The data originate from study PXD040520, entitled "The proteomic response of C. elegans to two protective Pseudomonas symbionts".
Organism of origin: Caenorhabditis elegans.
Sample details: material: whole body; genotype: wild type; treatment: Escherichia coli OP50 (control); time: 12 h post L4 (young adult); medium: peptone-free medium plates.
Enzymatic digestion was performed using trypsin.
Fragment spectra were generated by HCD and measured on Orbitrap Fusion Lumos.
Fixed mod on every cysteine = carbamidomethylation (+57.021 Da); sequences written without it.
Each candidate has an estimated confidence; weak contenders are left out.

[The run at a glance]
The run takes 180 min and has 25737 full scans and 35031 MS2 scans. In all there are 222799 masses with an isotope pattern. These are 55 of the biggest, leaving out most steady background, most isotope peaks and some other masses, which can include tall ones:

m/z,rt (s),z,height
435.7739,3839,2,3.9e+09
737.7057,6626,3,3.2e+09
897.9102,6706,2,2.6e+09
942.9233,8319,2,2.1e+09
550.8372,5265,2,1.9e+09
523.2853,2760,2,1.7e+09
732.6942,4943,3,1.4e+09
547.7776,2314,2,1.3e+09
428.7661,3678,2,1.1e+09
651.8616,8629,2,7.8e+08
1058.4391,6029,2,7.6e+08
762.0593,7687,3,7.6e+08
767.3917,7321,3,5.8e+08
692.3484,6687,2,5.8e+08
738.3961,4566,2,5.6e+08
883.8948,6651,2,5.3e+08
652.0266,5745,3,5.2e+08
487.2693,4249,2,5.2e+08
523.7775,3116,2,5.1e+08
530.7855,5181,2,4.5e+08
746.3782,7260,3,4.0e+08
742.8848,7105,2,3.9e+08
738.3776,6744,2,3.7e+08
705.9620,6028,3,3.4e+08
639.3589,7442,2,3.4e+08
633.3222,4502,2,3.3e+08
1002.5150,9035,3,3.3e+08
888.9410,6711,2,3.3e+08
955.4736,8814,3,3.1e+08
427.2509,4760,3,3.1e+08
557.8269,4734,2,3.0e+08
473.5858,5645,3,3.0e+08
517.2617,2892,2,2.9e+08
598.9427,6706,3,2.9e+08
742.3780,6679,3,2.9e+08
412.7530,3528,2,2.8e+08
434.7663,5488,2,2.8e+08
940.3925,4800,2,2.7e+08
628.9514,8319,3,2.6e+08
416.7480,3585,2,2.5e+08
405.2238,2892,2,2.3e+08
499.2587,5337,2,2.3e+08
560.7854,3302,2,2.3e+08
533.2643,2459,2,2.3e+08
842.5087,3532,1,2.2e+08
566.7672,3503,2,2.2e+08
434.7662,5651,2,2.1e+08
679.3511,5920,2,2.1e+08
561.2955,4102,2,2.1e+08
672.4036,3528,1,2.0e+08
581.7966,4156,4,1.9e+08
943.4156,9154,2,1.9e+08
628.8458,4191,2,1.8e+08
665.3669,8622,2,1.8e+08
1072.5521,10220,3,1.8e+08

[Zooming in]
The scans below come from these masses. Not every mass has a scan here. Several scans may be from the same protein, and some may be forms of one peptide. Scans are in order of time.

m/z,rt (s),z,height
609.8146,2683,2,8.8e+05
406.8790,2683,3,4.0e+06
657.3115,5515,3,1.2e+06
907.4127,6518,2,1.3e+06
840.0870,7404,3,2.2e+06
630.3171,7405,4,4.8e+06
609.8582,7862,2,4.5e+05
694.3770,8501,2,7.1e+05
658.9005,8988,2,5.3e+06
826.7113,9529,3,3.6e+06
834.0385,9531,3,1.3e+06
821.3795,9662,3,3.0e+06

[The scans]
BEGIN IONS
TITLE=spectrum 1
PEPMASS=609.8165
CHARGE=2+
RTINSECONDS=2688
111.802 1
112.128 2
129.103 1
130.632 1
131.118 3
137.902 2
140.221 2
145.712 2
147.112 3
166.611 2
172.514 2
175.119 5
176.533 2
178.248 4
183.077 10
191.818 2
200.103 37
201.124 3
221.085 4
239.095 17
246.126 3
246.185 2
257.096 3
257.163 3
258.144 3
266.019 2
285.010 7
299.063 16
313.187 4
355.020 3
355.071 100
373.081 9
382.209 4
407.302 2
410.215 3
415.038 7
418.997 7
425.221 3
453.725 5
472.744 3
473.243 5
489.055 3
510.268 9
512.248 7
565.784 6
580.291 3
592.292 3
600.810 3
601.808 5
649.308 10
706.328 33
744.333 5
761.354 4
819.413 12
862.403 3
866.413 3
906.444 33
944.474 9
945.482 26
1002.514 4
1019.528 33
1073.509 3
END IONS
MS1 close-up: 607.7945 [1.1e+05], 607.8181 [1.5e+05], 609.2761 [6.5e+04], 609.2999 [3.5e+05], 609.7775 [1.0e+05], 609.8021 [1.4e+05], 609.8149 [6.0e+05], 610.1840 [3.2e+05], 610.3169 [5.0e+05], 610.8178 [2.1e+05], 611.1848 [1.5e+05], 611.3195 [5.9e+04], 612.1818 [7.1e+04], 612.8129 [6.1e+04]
Top candidate: AQLSLGHSYSR (prob. 99%)
Protein: Nucleolar protein 56 (nol-56, Q21276)
Annotation: 175.119 [y1+], 183.077 [b2-NH3+], 200.103 [b2+], 201.124 [int LS], 258.144 [int SLG], 313.187 [b3+], 382.209 [b4-H2O+], 410.215 [y7++], 453.725 [y8++], 510.268 [y9++], 512.248 [y4+], 565.784 [y10-NH3++], 600.810 [parent-H2O++], 649.308 [y5+], 706.328 [y6+], 819.413 [y7+], 906.444 [y8+], 1019.528 [y9+]

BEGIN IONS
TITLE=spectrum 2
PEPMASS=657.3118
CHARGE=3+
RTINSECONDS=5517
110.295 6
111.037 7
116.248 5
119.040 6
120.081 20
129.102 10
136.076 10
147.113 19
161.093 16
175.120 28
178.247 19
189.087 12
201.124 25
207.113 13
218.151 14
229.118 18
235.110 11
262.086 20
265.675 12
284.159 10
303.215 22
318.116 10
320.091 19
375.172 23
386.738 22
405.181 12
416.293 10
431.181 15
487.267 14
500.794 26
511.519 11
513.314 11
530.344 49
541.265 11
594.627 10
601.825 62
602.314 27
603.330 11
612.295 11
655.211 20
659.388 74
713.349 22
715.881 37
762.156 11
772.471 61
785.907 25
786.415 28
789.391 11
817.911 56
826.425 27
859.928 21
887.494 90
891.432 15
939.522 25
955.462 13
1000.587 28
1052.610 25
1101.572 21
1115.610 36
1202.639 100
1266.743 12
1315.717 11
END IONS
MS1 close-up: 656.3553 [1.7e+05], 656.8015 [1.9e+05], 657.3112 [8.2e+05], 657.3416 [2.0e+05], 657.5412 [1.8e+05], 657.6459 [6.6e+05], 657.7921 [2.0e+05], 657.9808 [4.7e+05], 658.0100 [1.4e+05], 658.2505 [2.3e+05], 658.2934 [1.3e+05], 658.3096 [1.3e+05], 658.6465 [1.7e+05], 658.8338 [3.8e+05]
Top candidate: TSM[Oxidation]GM[Oxidation]DISDLDLENIKR (prob. 99%)
Protein: Nucleolar protein 56 (nol-56, Q21276)
Annotation: 161.093 [a2+], 175.120 [y1+], 189.087 [b2+], 201.124 [int IS], 229.118 [int DI], 265.675 [y4++], 303.215 [y2+], 318.116 [b3-H2O+], 320.091 [int GM[Oxidation]D], 386.738 [y6++], 416.293 [y3+], 431.181 [int DISD], 500.794 [y8++], 513.314 [y4-NH3+], 530.344 [y4+], 601.825 [y10++], 655.211 [b6+], 659.388 [y5+], 715.881 [y12++], 772.471 [y6+], 785.907 [y14-CH4SO++], 786.415 [y14-CH4SO++ isotope], 789.391 [y13++], 817.911 [y14++], 887.494 [y7+], 891.432 [y15++], 1000.587 [y8+], 1115.610 [y9+], 1202.639 [y10+], 1315.717 [y11+]

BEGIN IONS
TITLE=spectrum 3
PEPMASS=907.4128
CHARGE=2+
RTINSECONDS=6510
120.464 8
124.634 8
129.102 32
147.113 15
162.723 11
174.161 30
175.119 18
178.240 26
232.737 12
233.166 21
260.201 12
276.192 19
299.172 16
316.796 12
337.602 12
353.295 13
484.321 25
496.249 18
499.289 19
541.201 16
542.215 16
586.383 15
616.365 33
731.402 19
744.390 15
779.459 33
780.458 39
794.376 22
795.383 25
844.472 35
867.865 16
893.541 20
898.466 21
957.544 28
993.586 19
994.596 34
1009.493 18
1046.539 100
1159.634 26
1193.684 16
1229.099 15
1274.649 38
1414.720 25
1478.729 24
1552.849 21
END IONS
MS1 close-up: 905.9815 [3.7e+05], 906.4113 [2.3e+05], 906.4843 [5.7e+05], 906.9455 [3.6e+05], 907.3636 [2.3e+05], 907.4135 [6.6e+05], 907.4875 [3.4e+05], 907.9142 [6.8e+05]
Relative to scan 2, this peptide measures about 156.10 Da lighter. Moved by the same mass: that scan's y2+ to 147.113 (y1+ here), y6+ to 616.365 (y5+ here), y7+ to 731.402 (y6+ here), y8+ to 844.472 (y7+ here), y10+ to 1046.539 (y9+ here).
Top candidate: TSM[Oxidation]GM[Oxidation]DISDLDLENIK (prob. 99%)
Protein: Nucleolar protein 56 (nol-56, Q21276)
Annotation: 129.102 [y1-H2O+], 147.113 [y1+], 260.201 [y2+], 616.365 [y5+], 731.402 [y6+], 844.472 [y7+], 1046.539 [y9+], 1159.634 [y10+], 1274.649 [y11+], 1478.729 [y13+]

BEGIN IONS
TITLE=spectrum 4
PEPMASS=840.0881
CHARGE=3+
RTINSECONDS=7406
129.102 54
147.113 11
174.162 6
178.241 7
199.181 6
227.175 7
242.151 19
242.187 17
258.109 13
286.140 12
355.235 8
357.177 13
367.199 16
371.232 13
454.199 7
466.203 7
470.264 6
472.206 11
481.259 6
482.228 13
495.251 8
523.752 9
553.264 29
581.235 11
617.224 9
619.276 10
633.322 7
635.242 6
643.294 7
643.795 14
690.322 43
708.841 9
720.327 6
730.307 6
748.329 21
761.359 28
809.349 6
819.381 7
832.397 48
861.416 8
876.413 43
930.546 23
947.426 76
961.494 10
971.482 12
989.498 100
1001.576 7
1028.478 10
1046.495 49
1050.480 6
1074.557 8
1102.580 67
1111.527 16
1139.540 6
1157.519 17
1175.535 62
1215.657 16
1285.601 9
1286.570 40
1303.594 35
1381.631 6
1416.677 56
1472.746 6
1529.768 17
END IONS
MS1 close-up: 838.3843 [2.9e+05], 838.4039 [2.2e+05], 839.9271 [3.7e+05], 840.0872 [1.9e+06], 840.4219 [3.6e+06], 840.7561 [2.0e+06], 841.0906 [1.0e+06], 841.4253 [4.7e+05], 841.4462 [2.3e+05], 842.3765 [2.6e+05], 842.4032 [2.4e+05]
Top candidate: IKEFDDAGLILQEVDAAHADGYK (prob. 99%)
Protein: Nucleolar protein 56 (nol-56, Q21276)
Annotation: 129.102 [y1-H2O+], 147.113 [y1+], 199.181 [int LI-CO], 227.175 [int LI], 242.151 [int LQ], 242.187 [b2+], 258.109 [int QE], 286.140 [int VDA], 355.235 [int ILQ], 357.177 [int QEV], 367.199 [y3+], 371.232 [b3+], 470.264 [int LQEV], 472.206 [int QEVD], 482.228 [y4+], 495.251 [b9++], 523.752 [y10++], 553.264 [y5+], 633.322 [b5+], 643.294 [y12-H2O++], 643.795 [y12-NH3++], 690.322 [y6+], 708.841 [y13++], 761.359 [y7+], 819.381 [b7+], 832.397 [y8+], 876.413 [b8+], 947.426 [y9+], 971.482 [b9-H2O+], 989.498 [b9+], 1028.478 [y10-H2O+], 1046.495 [y10+], 1102.580 [b10+], 1157.519 [y11-H2O+], 1175.535 [y11+], 1215.657 [b11+], 1286.570 [y12-NH3+], 1303.594 [y12+], 1416.677 [y13+], 1529.768 [y14+]

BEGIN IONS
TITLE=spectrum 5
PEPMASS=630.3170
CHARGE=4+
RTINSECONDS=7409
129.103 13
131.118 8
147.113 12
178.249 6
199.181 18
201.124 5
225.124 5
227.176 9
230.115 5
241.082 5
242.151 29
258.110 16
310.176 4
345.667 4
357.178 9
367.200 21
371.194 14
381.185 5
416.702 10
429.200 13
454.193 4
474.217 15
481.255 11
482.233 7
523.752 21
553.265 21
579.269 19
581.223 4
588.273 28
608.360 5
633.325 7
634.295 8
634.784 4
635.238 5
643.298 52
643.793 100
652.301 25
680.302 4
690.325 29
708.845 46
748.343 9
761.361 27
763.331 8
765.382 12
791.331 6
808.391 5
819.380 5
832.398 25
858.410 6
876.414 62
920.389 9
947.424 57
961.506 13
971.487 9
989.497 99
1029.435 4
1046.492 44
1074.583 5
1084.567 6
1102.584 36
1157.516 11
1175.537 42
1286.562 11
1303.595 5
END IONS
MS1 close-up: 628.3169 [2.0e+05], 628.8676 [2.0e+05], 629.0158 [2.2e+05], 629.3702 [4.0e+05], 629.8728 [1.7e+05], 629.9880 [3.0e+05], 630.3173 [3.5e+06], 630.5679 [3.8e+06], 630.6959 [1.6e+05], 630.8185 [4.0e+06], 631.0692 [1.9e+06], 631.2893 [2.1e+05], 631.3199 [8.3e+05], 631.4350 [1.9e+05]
Same neutral mass as scan 4, in a different charge state and at about the same time. The peaks in common include that scan's y7+, y8+, y9+, y10+, y10++, y11+, y12+ and y13++.
Top candidate: IKEFDDAGLILQEVDAAHADGYK (prob. 99%)
Protein: Nucleolar protein 56 (nol-56, Q21276)
Annotation: 129.103 [y1-H2O+], 147.113 [y1+], 199.181 [int LI-CO], 227.176 [int LI], 230.115 [int QE-CO], 242.151 [int LQ], 258.110 [int QE], 310.176 [y2+], 345.667 [y6++], 357.178 [int QEV], 367.200 [y3+], 371.194 [int LQE], 381.185 [y7++], 416.702 [y8++], 474.217 [y9++], 482.233 [y4+], 523.752 [y10++], 553.265 [y5+], 579.269 [y11-H2O++], 588.273 [y11++], 633.325 [b5+], 643.298 [y12-H2O++], 643.793 [y12-NH3++], 652.301 [y12++], 690.325 [y6+], 708.845 [y13++], 761.361 [y7+], 765.382 [y14++], 832.398 [y8+], 858.410 [b8-H2O+], 876.414 [b8+], 947.424 [y9+], 961.506 [a9+], 971.487 [b9-H2O+], 989.497 [b9+], 1046.492 [y10+], 1074.583 [a10+], 1084.567 [b10-H2O+], 1102.584 [b10+], 1157.516 [y11-H2O+], 1175.537 [y11+], 1286.562 [y12-NH3+], 1303.595 [y12+]

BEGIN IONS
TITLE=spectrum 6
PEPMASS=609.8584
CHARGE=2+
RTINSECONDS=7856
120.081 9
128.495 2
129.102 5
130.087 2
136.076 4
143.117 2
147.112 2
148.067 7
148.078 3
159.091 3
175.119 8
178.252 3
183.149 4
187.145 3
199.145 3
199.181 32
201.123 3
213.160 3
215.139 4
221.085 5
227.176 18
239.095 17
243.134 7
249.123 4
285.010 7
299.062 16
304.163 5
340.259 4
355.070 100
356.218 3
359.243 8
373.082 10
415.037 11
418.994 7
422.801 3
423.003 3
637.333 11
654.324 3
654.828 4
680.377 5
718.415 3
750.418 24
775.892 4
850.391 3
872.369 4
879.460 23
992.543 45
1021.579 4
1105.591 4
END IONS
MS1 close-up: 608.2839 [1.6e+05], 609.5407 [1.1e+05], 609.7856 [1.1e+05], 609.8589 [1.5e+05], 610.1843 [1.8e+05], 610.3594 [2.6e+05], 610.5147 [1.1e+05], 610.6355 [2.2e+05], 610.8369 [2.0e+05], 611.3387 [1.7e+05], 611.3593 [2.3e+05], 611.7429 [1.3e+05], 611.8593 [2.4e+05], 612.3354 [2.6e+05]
Top candidate: IILEIYDAIR (prob. 99%)
Protein: NADH:flavin oxidoreductase/NADH oxidase N-terminal domain-containing protein (CELE_F17A9.4, O16214)
Annotation: 136.076 [Imm-Y], 175.119 [y1+], 199.181 [a2+], 227.176 [b2+], 340.259 [b3+], 356.218 [int ILE], 359.243 [y3+], 637.333 [y5+], 750.418 [y6+], 879.460 [y7+], 992.543 [y8+]

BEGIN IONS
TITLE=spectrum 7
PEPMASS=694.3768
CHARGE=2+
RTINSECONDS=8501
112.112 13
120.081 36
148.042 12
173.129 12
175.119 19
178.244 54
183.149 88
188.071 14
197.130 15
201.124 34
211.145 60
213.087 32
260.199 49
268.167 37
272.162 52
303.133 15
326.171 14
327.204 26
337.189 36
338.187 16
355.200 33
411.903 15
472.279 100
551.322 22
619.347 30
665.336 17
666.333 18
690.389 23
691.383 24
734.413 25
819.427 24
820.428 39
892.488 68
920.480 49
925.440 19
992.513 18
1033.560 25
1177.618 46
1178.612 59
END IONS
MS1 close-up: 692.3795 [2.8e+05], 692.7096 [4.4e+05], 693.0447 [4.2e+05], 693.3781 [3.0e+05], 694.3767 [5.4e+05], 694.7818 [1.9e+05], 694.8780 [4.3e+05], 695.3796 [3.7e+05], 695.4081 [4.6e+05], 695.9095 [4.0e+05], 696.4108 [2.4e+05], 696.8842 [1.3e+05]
Top candidate: [Delta:H(2)C(2)]-LAGSLTEAFPDLK (prob. 85%)
Protein: Nucleolar protein 56 (nol-56, Q21276)
Annotation: 112.112 [a1+], 120.081 [Imm-F], 173.129 [int SL-CO], 183.149 [a2+], 201.124 [int SL], 211.145 [b2+], 213.087 [int PD], 260.199 [y2+], 268.167 [b3+], 326.171 [int PDL], 327.204 [a4+], 337.189 [b4-H2O+], 355.200 [b4+], 472.279 [y4+], 551.322 [b6-H2O+], 619.347 [y5+], 690.389 [y6+], 819.427 [y7+], 920.480 [y8+], 1033.560 [y9+], 1177.618 [y11+], 1178.612 [y11+ isotope]

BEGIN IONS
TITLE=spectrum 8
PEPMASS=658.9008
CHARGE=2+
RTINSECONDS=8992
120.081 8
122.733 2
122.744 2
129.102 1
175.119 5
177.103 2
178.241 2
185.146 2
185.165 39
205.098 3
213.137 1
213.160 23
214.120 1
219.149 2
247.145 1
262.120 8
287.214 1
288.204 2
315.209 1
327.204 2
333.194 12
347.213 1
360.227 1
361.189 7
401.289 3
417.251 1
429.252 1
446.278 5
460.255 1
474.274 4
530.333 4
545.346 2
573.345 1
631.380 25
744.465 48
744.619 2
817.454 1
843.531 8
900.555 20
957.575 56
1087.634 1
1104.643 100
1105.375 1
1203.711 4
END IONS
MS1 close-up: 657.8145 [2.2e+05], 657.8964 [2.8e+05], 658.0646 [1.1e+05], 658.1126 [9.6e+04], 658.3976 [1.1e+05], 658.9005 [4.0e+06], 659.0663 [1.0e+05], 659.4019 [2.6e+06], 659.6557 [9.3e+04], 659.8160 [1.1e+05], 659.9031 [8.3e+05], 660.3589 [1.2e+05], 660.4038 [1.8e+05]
Top candidate: LVFGGVITEILR (prob. 99%)
Protein: Nucleolar protein 56 (nol-56, Q21276)
Annotation: 120.081 [Imm-F], 175.119 [y1+], 177.103 [int FG-CO], 185.165 [a2+], 205.098 [int FG], 213.160 [b2+], 214.120 [int GGV], 219.149 [int VF-CO], 247.145 [int VF], 262.120 [int FGG], 288.204 [y2+], 327.204 [int GGVI], 360.227 [b3+], 361.189 [int VFGG], 401.289 [y3+], 417.251 [b4+], 446.278 [a5+], 474.274 [b5+], 530.333 [y4+], 545.346 [a6+], 573.345 [b6+], 631.380 [y5+], 744.465 [y6+], 843.531 [y7+], 900.555 [y8+], 957.575 [y9+], 1104.643 [y10+], 1203.711 [y11+]

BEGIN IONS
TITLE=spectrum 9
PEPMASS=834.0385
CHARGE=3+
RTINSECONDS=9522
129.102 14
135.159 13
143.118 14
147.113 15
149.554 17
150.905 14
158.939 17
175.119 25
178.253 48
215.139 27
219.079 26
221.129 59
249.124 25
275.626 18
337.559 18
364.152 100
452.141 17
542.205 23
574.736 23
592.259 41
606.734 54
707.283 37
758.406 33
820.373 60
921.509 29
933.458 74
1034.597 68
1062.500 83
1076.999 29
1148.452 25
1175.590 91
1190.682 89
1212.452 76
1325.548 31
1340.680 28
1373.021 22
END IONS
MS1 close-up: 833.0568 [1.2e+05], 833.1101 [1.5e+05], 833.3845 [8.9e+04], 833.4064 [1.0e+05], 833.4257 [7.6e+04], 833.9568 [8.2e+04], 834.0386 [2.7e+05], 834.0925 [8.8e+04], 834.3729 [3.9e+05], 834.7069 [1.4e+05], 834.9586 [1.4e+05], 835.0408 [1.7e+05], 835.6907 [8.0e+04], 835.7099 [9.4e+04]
Top candidate: M[Oxidation]AENENLENEILEILDNDSEK with a sodium ion in place of a proton (+21.982 Da); the site is not settled (prob. 90%)
Protein: Nucleolar protein 56 (nol-56, Q21276)
Annotation: 129.102 [y1-H2O+], 147.113 [y1+], 219.079 [b2+], 592.259 [y5+], 707.283 [y6+], 820.373 [y7+], 933.458 [y8+], 1062.500 [y9+], 1076.999 [y18++], 1148.452 [b10-CH4SO+], 1175.590 [y10+], 1212.452 [b10+], 1325.548 [b11+]

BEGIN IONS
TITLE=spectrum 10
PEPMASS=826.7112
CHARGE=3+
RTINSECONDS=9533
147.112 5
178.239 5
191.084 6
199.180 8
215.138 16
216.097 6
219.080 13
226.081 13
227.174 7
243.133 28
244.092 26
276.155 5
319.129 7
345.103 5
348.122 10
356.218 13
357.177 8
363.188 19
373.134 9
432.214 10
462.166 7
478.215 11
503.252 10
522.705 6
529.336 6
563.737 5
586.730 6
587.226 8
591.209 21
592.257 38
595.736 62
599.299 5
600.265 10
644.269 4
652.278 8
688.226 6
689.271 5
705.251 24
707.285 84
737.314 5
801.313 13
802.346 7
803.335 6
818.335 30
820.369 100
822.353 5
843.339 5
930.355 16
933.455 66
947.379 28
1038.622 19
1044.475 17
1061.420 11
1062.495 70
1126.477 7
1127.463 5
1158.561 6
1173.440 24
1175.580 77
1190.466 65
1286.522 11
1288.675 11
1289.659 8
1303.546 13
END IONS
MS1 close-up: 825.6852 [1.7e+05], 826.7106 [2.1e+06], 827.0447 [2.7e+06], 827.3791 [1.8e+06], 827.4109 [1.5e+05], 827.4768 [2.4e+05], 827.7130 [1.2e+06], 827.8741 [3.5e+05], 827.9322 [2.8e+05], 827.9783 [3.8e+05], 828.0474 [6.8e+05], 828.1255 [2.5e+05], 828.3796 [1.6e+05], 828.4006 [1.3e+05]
Relative to scan 9, the neutral mass is about 21.98 Da lighter. Shared peaks include scan 9's b2+, y1+, y5+, y6+, y7+, y8+, y9+ and y10+. Moved by the same mass: that scan's b10+ to 1190.466, b11+ to 1303.546.
Top candidate: M[Oxidation]AENENLENEILEILDNDSEK (prob. 99%)
Protein: Nucleolar protein 56 (nol-56, Q21276)
Annotation: 147.112 [y1+], 191.084 [a2+], 199.180 [int IL-CO], 215.138 [int LE-CO], 216.097 [int EN-CO], 219.080 [b2+], 226.081 [int EN-H2O], 227.174 [int IL], 243.133 [int LE], 244.092 [int EN], 276.155 [y2+], 345.103 [int DND], 348.122 [b3+], 356.218 [int EIL], 357.177 [int ENL], 363.188 [y3+], 373.134 [int ENE], 462.166 [b4+], 478.215 [y4+], 591.209 [b5+], 592.257 [y5+], 688.226 [b6-NH3+], 689.271 [y6-H2O+], 705.251 [b6+], 707.285 [y6+], 801.313 [b7-NH3+], 803.335 [y7-NH3+], 818.335 [b7+], 820.369 [y7+], 930.355 [b8-NH3+], 933.455 [y8+], 947.379 [b8+], 1061.420 [b9+], 1062.495 [y9+], 1158.561 [y10-NH3+], 1173.440 [b10-NH3+], 1175.580 [y10+], 1190.466 [b10+], 1286.522 [b11-NH3+], 1288.675 [y11+], 1303.546 [b11+]

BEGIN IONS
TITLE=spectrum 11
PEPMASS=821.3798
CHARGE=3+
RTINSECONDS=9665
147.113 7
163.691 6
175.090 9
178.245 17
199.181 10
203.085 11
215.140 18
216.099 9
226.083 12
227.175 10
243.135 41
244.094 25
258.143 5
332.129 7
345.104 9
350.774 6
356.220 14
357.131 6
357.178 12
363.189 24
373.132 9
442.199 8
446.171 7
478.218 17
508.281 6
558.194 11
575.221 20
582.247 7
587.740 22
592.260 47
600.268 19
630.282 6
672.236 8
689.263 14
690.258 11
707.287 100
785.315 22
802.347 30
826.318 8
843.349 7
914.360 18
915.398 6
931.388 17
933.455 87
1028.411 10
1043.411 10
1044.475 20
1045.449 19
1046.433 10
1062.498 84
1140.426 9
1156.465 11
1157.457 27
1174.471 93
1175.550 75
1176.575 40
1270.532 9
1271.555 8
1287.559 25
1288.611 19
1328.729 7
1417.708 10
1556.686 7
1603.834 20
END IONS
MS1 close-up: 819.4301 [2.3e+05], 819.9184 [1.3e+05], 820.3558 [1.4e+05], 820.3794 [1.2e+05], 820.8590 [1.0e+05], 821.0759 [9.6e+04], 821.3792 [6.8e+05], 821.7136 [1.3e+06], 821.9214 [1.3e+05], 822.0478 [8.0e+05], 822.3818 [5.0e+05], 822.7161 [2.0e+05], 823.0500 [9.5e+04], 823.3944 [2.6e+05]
Relative to scan 10, this peptide measures about 15.99 Da lighter. The peaks in common include scan 10's y1+, y3+, y4+, y5+, y6+, y8+ and y9+. Moved by the same mass: scan 10's b2+ to 203.085, b3+ to 332.129, b4+ to 446.171, b5+ to 575.221, b6+ to 689.263.
Top candidate: MAENENLENEILEILDNDSEK (prob. 99%)
Protein: Nucleolar protein 56 (nol-56, Q21276)
Annotation: 147.113 [y1+], 175.090 [a2+], 199.181 [int IL-CO], 203.085 [b2+], 215.140 [int LE-CO], 216.099 [int EN-CO], 226.083 [int EN-H2O], 227.175 [int IL], 243.135 [int LE], 244.094 [int EN], 258.143 [y2-H2O+], 332.129 [b3+], 345.104 [int DND], 356.220 [int EIL], 357.178 [int ENL], 363.189 [y3+], 446.171 [b4+], 478.218 [y4+], 558.194 [b5-NH3+], 575.221 [b5+], 592.260 [y5+], 672.236 [b6-NH3+], 689.263 [b6+], 690.258 [y6-NH3+], 707.287 [y6+], 785.315 [b7-NH3+], 802.347 [b7+], 914.360 [b8-NH3+], 931.388 [b8+], 933.455 [y8+], 1028.411 [b9-NH3+], 1062.498 [y9+], 1156.465 [b10-H2O+], 1157.457 [b10-NH3+], 1174.471 [b10+], 1270.532 [b11-NH3+], 1287.559 [b11+], 1417.708 [y12+]

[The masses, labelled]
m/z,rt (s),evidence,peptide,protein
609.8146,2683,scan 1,AQLSLGHSYSR,nol-56
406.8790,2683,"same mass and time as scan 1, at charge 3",AQLSLGHSYSR,nol-56
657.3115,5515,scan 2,TSM[Oxidation]GM[Oxidation]DISDLDLENIKR,nol-56
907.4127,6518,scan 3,TSM[Oxidation]GM[Oxidation]DISDLDLENIK,nol-56
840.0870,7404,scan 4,IKEFDDAGLILQEVDAAHADGYK,nol-56
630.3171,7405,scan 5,IKEFDDAGLILQEVDAAHADGYK,nol-56
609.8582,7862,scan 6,IILEIYDAIR,NADH:flavin oxidoreductase/NADH oxidase N-terminal domain-containing protein (O16214)
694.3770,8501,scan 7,[Delta:H(2)C(2)]-LAGSLTEAFPDLK,nol-56
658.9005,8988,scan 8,LVFGGVITEILR,nol-56
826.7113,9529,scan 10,M[Oxidation]AENENLENEILEILDNDSEK,nol-56
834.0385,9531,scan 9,M[Oxidation]AENENLENEILEILDNDSEK with a sodium ion in place of a proton (+21.982 Da); the site is not settled,nol-56
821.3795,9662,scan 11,MAENENLENEILEILDNDSEK,nol-56

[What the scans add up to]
- Scans 1, 2, 3, 4, 5, 7, 8, 9, 10 and 11: 7 peptides of Nucleolar protein 56 (nol-56, Q21276). These scans cover residues 21-43, 102-126, 147-157, 226-246 and 256-272 of its 486 residues.